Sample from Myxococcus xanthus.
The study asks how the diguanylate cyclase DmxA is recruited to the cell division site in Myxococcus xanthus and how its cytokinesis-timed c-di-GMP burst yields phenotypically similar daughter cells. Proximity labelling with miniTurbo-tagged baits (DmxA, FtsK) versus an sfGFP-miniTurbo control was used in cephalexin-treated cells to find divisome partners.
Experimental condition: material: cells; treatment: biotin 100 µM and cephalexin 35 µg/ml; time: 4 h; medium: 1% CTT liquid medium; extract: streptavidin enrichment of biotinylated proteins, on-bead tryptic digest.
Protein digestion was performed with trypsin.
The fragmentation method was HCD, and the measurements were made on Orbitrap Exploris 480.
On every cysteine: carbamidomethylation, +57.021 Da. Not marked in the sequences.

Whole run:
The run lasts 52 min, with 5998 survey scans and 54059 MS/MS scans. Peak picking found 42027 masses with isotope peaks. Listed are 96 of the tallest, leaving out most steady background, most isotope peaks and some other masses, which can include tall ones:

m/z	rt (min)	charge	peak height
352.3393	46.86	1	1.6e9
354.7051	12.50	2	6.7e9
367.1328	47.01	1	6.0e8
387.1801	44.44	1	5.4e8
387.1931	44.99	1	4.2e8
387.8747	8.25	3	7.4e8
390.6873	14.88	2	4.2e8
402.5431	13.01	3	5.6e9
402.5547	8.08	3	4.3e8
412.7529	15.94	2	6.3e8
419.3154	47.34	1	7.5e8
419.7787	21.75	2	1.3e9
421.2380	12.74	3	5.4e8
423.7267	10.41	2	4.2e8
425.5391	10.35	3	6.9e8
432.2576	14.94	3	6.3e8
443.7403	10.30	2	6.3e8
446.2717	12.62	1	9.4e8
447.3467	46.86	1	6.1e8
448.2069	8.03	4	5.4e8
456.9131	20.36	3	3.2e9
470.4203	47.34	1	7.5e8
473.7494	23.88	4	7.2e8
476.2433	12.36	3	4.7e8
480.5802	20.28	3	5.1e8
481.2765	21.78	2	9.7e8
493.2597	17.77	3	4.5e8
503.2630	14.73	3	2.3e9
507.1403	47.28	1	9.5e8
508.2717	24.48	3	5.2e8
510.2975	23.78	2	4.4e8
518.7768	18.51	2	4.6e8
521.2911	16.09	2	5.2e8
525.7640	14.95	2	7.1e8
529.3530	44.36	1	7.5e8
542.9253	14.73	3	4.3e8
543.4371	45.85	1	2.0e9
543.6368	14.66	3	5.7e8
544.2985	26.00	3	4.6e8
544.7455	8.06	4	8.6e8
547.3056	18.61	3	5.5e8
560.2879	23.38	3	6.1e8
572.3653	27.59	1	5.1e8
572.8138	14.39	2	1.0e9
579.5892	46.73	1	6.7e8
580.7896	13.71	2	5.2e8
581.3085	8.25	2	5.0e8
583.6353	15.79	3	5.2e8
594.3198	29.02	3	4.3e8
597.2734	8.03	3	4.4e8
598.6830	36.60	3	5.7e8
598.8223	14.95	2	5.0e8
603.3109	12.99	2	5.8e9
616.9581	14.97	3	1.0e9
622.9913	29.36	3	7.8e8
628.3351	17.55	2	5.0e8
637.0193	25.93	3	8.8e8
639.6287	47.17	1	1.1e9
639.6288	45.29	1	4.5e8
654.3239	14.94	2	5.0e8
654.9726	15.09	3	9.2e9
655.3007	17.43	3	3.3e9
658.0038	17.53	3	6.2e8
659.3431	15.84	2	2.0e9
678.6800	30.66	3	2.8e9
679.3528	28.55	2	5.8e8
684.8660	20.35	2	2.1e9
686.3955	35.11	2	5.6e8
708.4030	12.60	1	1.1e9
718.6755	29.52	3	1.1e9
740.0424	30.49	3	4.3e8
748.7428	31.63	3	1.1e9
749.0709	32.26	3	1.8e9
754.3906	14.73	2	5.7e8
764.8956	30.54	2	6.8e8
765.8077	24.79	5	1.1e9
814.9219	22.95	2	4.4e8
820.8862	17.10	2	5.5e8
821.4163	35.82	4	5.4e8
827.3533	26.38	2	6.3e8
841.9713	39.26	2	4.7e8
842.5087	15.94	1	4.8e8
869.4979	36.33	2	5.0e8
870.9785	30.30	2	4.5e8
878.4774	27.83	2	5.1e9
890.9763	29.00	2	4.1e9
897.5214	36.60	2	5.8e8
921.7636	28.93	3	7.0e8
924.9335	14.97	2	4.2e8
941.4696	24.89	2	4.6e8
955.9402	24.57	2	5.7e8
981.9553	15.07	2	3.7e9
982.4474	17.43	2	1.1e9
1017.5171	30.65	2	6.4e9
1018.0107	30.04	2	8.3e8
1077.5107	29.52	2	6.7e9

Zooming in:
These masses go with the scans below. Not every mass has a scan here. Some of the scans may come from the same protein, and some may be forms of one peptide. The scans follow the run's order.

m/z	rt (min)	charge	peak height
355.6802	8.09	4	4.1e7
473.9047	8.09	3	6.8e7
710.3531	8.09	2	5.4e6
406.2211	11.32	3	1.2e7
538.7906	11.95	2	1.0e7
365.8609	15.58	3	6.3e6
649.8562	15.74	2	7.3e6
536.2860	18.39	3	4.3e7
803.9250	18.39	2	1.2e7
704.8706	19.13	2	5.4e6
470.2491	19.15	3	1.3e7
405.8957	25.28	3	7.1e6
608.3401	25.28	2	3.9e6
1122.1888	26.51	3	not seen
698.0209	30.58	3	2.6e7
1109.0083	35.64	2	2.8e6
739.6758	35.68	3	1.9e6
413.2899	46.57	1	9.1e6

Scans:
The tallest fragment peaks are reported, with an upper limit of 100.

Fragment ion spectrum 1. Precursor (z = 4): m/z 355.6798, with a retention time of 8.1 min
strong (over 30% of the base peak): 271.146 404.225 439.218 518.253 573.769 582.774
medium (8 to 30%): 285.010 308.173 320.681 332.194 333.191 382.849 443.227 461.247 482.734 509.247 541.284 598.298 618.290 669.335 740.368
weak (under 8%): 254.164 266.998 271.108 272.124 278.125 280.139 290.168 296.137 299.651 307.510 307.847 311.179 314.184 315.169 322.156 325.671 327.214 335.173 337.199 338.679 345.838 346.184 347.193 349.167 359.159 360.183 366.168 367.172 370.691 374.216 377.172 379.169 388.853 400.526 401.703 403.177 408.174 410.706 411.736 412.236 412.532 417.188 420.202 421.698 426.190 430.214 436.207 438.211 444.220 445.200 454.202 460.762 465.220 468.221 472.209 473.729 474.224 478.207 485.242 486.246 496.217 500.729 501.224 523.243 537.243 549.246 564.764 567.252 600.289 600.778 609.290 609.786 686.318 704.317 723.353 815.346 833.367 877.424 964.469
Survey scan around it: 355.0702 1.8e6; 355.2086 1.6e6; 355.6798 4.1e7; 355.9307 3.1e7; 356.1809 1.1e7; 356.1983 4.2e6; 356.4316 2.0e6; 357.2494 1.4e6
Sequence: LAAEASHAAHEQGK, high
Peak identities:
- 272.124: internal AAE
- 278.125: internal ASH-H2O
- 280.139: internal HAA
- 296.137: internal ASH
- 299.651: y5²⁺
- 314.184: y3-H2O
- 315.169: y3-NH3
- 322.156: y9³⁺
- 332.194: y3
- 335.173: y6²⁺
- 345.838: y10³⁺
- 359.159: internal AEAS
- 367.172: internal ASHA
- 370.691: y7²⁺
- 388.853: y11³⁺
- 412.532: y12³⁺
- 430.214: y8-H2O²⁺
- 436.207: y13³⁺
- 439.218: y8²⁺
- 443.227: y4-H2O
- 473.729: y9-H2O²⁺
- 474.224: y9-NH3²⁺
- 482.734: y9²⁺
- 509.247: y10-H2O²⁺
- 518.253: y10²⁺
- 573.769: y11-H2O²⁺
- 582.774: y11²⁺
- 598.298: y5
- 609.290: y12-H2O²⁺
- 609.786: y12-NH3²⁺
- 618.290: y12²⁺
- 669.335: y6
- 723.353: y7-NH3
- 740.368: y7
- 877.424: y8
- 964.469: y9

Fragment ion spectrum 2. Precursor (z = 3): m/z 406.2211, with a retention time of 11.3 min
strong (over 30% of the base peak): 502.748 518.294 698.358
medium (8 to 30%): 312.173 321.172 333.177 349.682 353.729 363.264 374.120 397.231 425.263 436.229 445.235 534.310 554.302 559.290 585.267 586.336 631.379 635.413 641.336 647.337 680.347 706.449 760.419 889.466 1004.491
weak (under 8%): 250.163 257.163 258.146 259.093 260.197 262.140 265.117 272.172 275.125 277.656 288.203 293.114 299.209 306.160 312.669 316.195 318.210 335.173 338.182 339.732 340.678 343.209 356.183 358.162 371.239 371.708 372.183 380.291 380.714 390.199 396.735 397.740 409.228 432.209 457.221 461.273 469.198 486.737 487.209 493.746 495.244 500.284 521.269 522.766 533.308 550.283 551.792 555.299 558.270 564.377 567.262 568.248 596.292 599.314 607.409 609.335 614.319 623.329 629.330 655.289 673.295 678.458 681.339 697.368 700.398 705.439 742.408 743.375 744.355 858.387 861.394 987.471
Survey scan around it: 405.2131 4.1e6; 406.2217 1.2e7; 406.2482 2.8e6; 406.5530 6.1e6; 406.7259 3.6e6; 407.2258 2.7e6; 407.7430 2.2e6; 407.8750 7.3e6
Sequence: VIDEEIGKADK, fairly high
Peak identities:
- 257.163: internal GKA
- 262.140: y2
- 299.209: internal IGK
- 316.195: y6²⁺
- 333.177: y3
- 358.162: internal IDE
- 371.708: y7-H2O²⁺
- 374.120: internal DEE
- 380.714: y7²⁺
- 436.229: y8-H2O²⁺
- 445.235: y8²⁺
- 461.273: y4
- 493.746: y9-H2O²⁺
- 500.284: y5-H2O
- 502.748: y9²⁺
- 518.294: y5
- 550.283: y10-H2O²⁺
- 559.290: y10²⁺
- 631.379: y6
- 681.339: b6-H2O
- 742.408: y7-H2O
- 760.419: y7
- 889.466: y8
- 987.471: y9-NH3
- 1004.491: y9

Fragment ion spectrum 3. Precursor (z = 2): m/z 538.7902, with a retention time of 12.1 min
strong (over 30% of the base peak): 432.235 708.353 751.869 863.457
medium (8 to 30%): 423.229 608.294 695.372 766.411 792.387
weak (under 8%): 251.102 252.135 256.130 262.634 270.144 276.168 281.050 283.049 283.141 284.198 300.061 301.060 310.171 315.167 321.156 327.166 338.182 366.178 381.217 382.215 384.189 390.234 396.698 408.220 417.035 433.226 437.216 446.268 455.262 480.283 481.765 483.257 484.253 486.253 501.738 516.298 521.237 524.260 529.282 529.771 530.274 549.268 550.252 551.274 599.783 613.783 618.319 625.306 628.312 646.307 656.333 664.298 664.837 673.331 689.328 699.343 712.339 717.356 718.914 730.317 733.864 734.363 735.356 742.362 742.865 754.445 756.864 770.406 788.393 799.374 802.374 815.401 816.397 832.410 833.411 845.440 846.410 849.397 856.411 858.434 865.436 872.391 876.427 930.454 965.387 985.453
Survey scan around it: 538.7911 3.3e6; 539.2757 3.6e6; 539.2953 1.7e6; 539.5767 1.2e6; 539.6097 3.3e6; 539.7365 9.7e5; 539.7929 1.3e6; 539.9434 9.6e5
Sequence: GGVPASQVYAK, high
Peak identities:
- 256.130: internal PAS
- 315.167: internal SQV
- 381.217: y3
- 382.215: b5
- 384.189: internal PASQ
- 423.229: y8-H2O²⁺
- 432.235: y8²⁺
- 480.283: y4
- 481.765: y9²⁺
- 483.257: internal PASQV
- 530.274: prec-NH3²⁺
- 695.372: y6
- 766.411: y7
- 845.440: y8-H2O
- 863.457: y8
- 930.454: b10

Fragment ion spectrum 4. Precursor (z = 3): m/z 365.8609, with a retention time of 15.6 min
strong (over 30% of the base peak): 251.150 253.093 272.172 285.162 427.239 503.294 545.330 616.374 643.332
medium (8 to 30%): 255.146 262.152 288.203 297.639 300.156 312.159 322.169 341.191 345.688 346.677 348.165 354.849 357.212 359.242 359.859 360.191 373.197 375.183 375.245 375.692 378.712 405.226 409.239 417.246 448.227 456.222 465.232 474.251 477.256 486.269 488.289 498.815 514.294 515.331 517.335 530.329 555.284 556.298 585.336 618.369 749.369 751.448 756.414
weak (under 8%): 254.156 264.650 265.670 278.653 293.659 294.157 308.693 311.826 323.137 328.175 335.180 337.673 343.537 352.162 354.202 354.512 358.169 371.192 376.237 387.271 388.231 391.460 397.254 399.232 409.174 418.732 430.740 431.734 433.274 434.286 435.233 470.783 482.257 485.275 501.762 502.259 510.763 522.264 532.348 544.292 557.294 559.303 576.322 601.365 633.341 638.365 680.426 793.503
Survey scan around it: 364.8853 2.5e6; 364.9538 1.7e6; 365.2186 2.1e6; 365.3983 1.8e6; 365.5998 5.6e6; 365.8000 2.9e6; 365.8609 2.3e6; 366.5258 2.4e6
Sequence: QNPLSFHPR, high
Peak identities:
- 255.146: y2-NH3
- 272.172: y2
- 278.653: y4²⁺
- 285.162: y7³⁺
- 322.169: y5²⁺
- 323.137: b3-NH3
- 359.859: prec-H2O³⁺
- 378.712: y6²⁺
- 427.239: y7²⁺
- 435.233: b4-H2O
- 522.264: b5-H2O
- 556.298: y4
- 643.332: y5
- 756.414: y6
Likely co-fragmented peptide: NKPHVNIGTIGHVDHGK/5 at m/z 365.40, with y3 341.191, y4 456.222, b4 477.256, b5 576.322, y7 749.369

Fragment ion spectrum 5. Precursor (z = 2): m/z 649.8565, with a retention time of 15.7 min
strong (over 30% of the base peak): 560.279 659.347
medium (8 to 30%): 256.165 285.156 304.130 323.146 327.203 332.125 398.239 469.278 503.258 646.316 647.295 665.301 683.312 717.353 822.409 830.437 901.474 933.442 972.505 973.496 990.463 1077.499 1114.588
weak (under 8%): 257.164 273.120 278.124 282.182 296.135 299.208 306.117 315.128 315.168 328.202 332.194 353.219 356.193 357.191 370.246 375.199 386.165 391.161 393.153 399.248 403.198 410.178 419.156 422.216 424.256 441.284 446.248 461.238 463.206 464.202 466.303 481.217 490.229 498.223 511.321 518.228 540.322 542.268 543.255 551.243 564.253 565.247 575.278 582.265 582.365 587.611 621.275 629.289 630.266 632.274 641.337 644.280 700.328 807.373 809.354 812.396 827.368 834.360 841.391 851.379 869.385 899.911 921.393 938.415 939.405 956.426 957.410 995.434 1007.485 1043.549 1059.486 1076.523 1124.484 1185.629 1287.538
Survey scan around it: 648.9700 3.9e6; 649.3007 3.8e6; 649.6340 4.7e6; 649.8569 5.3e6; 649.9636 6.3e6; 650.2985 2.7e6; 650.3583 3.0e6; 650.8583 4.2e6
Sequence: LAAAAALAANEQGK, high
Peak identities:
- 256.165: b3
- 285.156: internal AAAA
- 299.208: a4
- 315.128: internal ANE
- 315.168: y3-NH3
- 327.203: b4
- 332.194: y3
- 370.246: a5
- 386.165: internal AANE
- 398.239: b5
- 441.284: a6
- 461.238: y4
- 469.278: b6
- 575.278: y5
- 582.365: b7
- 629.289: y6-NH3
- 641.337: prec-NH3²⁺
- 646.316: y6
- 700.328: y7-NH3
- 717.353: y7
- 830.437: y8
- 901.474: y9
- 972.505: y10
- 1043.549: y11
- 1114.588: y12
- 1185.629: y13

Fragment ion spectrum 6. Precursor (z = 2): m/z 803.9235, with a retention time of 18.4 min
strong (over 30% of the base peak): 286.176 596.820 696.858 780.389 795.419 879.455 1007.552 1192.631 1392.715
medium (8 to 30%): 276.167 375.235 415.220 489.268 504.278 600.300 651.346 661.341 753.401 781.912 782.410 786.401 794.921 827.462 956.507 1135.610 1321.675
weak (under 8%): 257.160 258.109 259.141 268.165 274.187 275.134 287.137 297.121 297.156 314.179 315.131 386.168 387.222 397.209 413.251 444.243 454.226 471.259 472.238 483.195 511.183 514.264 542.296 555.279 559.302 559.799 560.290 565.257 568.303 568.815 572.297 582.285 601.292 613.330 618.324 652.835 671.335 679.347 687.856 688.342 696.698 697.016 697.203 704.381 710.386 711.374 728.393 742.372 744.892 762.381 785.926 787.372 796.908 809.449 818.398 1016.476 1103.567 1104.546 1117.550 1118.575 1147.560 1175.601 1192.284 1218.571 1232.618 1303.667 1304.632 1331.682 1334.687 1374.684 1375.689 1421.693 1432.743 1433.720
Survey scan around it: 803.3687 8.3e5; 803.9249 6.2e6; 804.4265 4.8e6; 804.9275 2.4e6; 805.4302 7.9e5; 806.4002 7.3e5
Sequence: TLAEGQKVEFEVTR, high
Peak identities:
- 257.160: internal QK
- 258.109: internal AEG
- 259.141: y2-NH3
- 268.165: b3-H2O
- 276.167: y2
- 286.176: b3
- 297.121: internal EGQ-H2O
- 314.179: internal GQK
- 315.131: internal EGQ
- 375.235: y3
- 386.168: internal AEGQ
- 387.222: a4
- 397.209: b4-H2O
- 413.251: internal GQKV
- 415.220: b4
- 444.243: a5
- 454.226: b5-H2O
- 472.238: b5
- 504.278: y4
- 559.302: y9-H2O²⁺
- 559.799: y9-NH3²⁺
- 568.303: y9²⁺
- 582.285: b6-H2O
- 596.820: y10²⁺
- 600.300: b6
- 651.346: y5
- 661.341: y11²⁺
- 687.856: y12-H2O²⁺
- 688.342: y12-NH3²⁺
- 696.858: y12²⁺
- 710.386: b7-H2O
- 711.374: b7-NH3
- 728.393: b7
- 744.892: y13-NH3²⁺
- 753.401: y13²⁺
- 762.381: y6-H2O
- 780.389: y6
- 794.921: prec-H2O²⁺
- 795.419: prec-NH3²⁺
- 809.449: b8-H2O
- 827.462: b8
- 879.455: y7
- 956.507: b9
- 1007.552: y8
- 1103.567: b10
- 1118.575: y9-NH3
- 1135.610: y9
- 1175.601: y10-NH3
- 1192.631: y10
- 1232.618: b11
- 1303.667: y11-H2O
- 1321.675: y11
- 1331.682: b12
- 1375.689: y12-NH3
- 1392.715: y12
- 1432.743: b13

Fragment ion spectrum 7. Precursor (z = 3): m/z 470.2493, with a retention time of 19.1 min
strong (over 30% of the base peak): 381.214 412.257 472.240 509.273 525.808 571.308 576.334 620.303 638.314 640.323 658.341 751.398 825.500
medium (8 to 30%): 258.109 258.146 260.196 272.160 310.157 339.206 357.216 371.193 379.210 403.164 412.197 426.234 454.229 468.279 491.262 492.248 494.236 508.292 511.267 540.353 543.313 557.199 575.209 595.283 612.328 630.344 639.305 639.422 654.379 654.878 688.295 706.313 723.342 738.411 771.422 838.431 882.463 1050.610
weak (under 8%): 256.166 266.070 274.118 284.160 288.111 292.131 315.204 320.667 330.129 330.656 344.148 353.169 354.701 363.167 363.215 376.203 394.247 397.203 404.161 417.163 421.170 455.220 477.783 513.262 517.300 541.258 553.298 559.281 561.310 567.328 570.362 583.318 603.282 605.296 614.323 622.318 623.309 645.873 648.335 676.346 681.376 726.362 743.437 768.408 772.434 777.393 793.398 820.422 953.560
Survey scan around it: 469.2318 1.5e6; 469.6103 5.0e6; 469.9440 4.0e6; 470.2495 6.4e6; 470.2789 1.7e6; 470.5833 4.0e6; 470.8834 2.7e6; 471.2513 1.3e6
Sequence: KLDDVSLEQYAK, high
Peak identities:
- 258.109: internal EQ
- 292.131: internal QY
- 320.667: b6-H2O²⁺
- 330.129: internal DDV
- 339.206: b3-H2O
- 344.148: internal LDD
- 357.216: b3
- 363.167: internal QYA
- 371.193: internal LEQ
- 376.203: y6²⁺
- 381.214: y3
- 403.164: internal EQY-H2O
- 417.163: internal DDVS
- 421.170: internal EQY
- 454.229: b4-H2O
- 472.240: b4
- 491.262: y4-H2O
- 492.248: y4-NH3
- 509.273: y4
- 543.313: a5
- 553.298: b5-H2O
- 571.308: b5
- 620.303: y5-H2O
- 623.309: b11-NH3²⁺
- 630.344: a6
- 638.314: y5
- 658.341: b6
- 751.398: y6
- 771.422: b7
- 820.422: y7-H2O
- 838.431: y7
- 882.463: b8-H2O
Likely co-fragmented peptide: VGVTPQWVKPPAK/3 at m/z 469.61, with b3 256.166, y3 315.204, y4 412.257, y5 540.353, y6 639.422, b7 768.408, y7 825.500, y8 953.560, y9 1050.610

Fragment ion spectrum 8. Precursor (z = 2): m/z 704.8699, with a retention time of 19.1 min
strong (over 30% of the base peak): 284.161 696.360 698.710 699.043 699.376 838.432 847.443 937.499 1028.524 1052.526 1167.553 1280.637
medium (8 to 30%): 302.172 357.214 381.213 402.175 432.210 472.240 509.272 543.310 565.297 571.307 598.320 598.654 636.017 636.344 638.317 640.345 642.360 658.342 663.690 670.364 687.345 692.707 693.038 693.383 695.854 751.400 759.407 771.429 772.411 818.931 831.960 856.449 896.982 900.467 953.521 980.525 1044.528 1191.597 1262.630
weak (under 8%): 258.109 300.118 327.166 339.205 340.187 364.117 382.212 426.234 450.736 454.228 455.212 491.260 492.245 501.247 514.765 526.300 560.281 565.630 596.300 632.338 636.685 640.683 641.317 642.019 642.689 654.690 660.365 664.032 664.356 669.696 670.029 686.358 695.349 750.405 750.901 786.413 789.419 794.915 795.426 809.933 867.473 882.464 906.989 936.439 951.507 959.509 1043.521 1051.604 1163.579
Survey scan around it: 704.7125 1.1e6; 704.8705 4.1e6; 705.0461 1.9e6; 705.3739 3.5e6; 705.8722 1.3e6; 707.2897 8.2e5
The same neutral mass as scan 7, at another charge and at about the same time. Recurring here: scan 7's b5, b6, b7, y3, y4, y5, y6 and y7.
Sequence: KLDDVSLEQYAK, high
Peak identities:
- 258.109: internal EQ
- 339.205: b3-H2O
- 340.187: b3-NH3
- 357.214: b3
- 381.213: y3
- 450.736: b8²⁺
- 454.228: b4-H2O
- 455.212: b4-NH3
- 472.240: b4
- 491.260: y4-H2O
- 492.245: y4-NH3
- 509.272: y4
- 514.765: b9²⁺
- 543.310: a5
- 571.307: b5
- 596.300: b10²⁺
- 638.317: y5
- 641.317: b6-NH3
- 658.342: b6
- 696.360: prec-NH3²⁺
- 751.400: y6
- 771.429: b7
- 838.432: y7
- 882.464: b8-H2O
- 900.467: b8
- 937.499: y8
- 1028.524: b9
- 1052.526: y9
- 1167.553: y10
- 1191.597: b10
- 1262.630: b11
- 1280.637: y11

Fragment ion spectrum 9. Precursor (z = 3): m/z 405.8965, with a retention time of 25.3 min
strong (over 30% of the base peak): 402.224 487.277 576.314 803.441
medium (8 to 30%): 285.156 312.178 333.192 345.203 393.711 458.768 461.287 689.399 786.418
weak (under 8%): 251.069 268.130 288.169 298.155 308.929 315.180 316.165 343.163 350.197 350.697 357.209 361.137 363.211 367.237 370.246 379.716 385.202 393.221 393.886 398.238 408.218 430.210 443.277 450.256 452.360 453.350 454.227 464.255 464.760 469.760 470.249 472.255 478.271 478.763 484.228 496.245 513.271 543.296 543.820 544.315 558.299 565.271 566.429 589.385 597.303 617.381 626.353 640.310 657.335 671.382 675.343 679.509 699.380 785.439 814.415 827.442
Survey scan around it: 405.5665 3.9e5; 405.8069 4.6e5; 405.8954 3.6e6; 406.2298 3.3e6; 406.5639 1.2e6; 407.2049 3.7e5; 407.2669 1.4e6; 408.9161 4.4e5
Sequence: ELGLNLDKWK, high
Peak identities:
- 285.156: internal GLN
- 315.180: y2-H2O
- 316.165: y2-NH3
- 333.192: y2
- 343.163: internal NLD
- 345.203: y5²⁺
- 393.221: y6-H2O²⁺
- 393.711: y6-NH3²⁺
- 398.238: internal LGLN
- 402.224: y6²⁺
- 430.210: internal DKW
- 443.277: y3-H2O
- 450.256: y7-NH3²⁺
- 458.768: y7²⁺
- 461.287: y3
- 478.271: y8-H2O²⁺
- 478.763: y8-NH3²⁺
- 487.277: y8²⁺
- 543.296: internal LDKW
- 543.820: y9²⁺
- 558.299: y4-H2O
- 576.314: y4
- 671.382: y5-H2O
- 689.399: y5
- 786.418: y6-NH3
- 803.441: y6

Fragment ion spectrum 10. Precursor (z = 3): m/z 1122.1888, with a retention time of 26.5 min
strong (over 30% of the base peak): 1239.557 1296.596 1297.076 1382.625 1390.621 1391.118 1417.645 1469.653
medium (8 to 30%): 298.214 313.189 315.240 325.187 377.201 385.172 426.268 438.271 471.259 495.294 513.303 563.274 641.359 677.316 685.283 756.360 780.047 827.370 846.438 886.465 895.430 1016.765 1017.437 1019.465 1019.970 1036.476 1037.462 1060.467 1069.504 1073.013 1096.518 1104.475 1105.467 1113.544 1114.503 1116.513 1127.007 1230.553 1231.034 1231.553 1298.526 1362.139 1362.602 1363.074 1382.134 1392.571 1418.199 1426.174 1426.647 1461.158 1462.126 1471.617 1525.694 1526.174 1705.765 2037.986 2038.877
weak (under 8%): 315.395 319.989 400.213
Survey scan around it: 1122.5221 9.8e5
Sequence: none found
A peptide near this m/z would explain some peaks: LALQSAGMNPEDVGYINAHGTSTPFNDANETK/3 at m/z 1121.53, with b3 298.214, y3 377.201, b4 426.268, b5 513.303, b7 641.359

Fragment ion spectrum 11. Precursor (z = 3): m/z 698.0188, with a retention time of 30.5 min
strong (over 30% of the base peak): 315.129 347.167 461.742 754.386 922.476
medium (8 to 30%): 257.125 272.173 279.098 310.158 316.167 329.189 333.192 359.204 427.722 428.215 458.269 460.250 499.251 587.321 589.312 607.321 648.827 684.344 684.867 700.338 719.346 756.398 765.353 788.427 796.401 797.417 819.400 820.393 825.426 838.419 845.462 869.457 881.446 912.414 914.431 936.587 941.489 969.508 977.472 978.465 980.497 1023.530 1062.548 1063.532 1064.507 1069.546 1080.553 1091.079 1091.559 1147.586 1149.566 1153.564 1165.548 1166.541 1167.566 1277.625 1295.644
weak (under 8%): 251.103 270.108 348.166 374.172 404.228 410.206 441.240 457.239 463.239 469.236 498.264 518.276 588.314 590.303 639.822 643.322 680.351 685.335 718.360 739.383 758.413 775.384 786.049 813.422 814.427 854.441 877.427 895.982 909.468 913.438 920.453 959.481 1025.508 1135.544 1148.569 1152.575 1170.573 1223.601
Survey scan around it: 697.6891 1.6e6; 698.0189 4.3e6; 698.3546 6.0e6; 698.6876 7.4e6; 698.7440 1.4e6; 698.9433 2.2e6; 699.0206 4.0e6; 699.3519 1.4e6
Sequence: DQALAGQLGASGTPAFFIN[Deamidated]GR, fairly high
Peak identities:
- 257.125: internal AGQ
- 315.129: b3
- 316.167: internal PAF
- 347.167: y3
- 410.206: b4-H2O
- 428.215: b4
- 460.250: y4
- 461.742: y8²⁺
- 499.251: b5
- 607.321: y5
- 754.386: y6
- 797.417: b8
- 825.426: y7
- 854.441: b9
- 922.476: y8
- 980.497: y20-NH3²⁺
- 1023.530: y9
- 1062.548: y10-H2O
- 1063.532: y10-NH3
- 1080.553: y10
- 1149.566: y11-H2O
- 1152.575: b13-H2O
- 1153.564: b13-NH3
- 1167.566: y11
- 1170.573: b13
- 1277.625: y13-H2O
- 1295.644: y13

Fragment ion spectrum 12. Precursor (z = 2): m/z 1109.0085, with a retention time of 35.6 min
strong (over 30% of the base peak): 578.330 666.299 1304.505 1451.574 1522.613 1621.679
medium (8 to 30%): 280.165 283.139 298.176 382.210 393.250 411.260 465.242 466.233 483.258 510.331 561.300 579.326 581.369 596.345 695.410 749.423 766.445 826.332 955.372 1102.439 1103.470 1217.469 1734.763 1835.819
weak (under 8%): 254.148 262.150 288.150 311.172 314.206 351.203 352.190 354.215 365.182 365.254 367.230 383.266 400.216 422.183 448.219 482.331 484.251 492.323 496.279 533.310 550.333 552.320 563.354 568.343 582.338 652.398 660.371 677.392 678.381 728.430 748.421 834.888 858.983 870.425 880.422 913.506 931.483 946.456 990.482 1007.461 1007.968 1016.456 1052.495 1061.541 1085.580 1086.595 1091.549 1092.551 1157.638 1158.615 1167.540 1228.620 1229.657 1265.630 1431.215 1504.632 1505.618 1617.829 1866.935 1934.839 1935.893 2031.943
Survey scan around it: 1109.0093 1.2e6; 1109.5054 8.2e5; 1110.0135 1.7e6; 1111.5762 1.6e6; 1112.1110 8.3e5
Sequence: NAPVTIVAFSDFECPFCSR, high
Peak identities:
- 262.150: y2
- 280.165: internal PVT-H2O
- 283.139: b3
- 298.176: internal PVT
- 314.206: internal VTI
- 354.215: a4
- 365.182: b4-NH3
- 382.210: b4
- 411.260: internal PVTI
- 422.183: y3
- 465.242: b5-H2O
- 466.233: b5-NH3
- 483.258: b5
- 510.331: internal PVTIV
- 568.343: a6
- 578.330: b6-H2O
- 581.369: internal PVTIVA
- 596.345: b6
- 666.299: y5
- 677.392: b7-H2O
- 678.381: b7-NH3
- 695.410: b7
- 749.423: b8-NH3
- 766.445: b8
- 826.332: y6
- 913.506: b9
- 955.372: y7
- 1007.461: y17-H2O²⁺
- 1007.968: y17-NH3²⁺
- 1016.456: y17²⁺
- 1102.439: y8
- 1217.469: y9
- 1304.505: y10
- 1451.574: y11
- 1522.613: y12
- 1621.679: y13
- 1734.763: y14
- 1835.819: y15
- 2031.943: y17

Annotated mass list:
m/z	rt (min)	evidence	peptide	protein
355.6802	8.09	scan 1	LAAEASHAAHEQGK	DSBA-like thioredoxin domain protein (Q1D7G6)
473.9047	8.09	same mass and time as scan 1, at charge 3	LAAEASHAAHEQGK	DSBA-like thioredoxin domain protein (Q1D7G6)
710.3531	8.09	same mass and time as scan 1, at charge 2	LAAEASHAAHEQGK	DSBA-like thioredoxin domain protein (Q1D7G6)
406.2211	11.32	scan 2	VIDEEIGKADK	DSBA-like thioredoxin domain protein (Q1D7G6)
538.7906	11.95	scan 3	GGVPASQVYAK	DSBA-like thioredoxin domain protein (Q1D7G6)
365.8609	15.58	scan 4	QNPLSFHPR	DSBA-like thioredoxin domain protein (Q1D7G6)
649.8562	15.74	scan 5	LAAAAALAANEQGK	DSBA-like thioredoxin domain protein (Q1D7G6)
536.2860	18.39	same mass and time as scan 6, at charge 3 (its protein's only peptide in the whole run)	TLAEGQKVEFEVTR	cspE (rests on one peptide)
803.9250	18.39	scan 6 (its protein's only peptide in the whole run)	TLAEGQKVEFEVTR	cspE (rests on one peptide)
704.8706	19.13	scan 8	KLDDVSLEQYAK	DSBA-like thioredoxin domain protein (Q1D7G6)
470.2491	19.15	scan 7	KLDDVSLEQYAK	DSBA-like thioredoxin domain protein (Q1D7G6)
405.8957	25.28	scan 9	ELGLNLDKWK	DSBA-like thioredoxin domain protein (Q1D7G6)
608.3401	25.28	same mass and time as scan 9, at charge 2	ELGLNLDKWK	DSBA-like thioredoxin domain protein (Q1D7G6)
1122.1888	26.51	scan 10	unlabelled	-
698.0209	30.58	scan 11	DQALAGQLGASGTPAFFIN[Deamidated]GR	DSBA-like thioredoxin domain protein (Q1D7G6)
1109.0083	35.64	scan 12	NAPVTIVAFSDFECPFCSR	DSBA-like thioredoxin domain protein (Q1D7G6)
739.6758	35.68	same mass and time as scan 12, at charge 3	NAPVTIVAFSDFECPFCSR	DSBA-like thioredoxin domain protein (Q1D7G6)
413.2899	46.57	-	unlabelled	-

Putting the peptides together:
- Scans 1, 2, 3, 4, 5, 7, 8, 9, 11 and 12: 9 peptides of DSBA-like thioredoxin domain protein (MXAN_3206, Q1D7G6). These scans cover residues 5-13, 43-64, 79-99, 127-137, 226-239, 323-333, 387-405 and 438-451 of its 551 residues.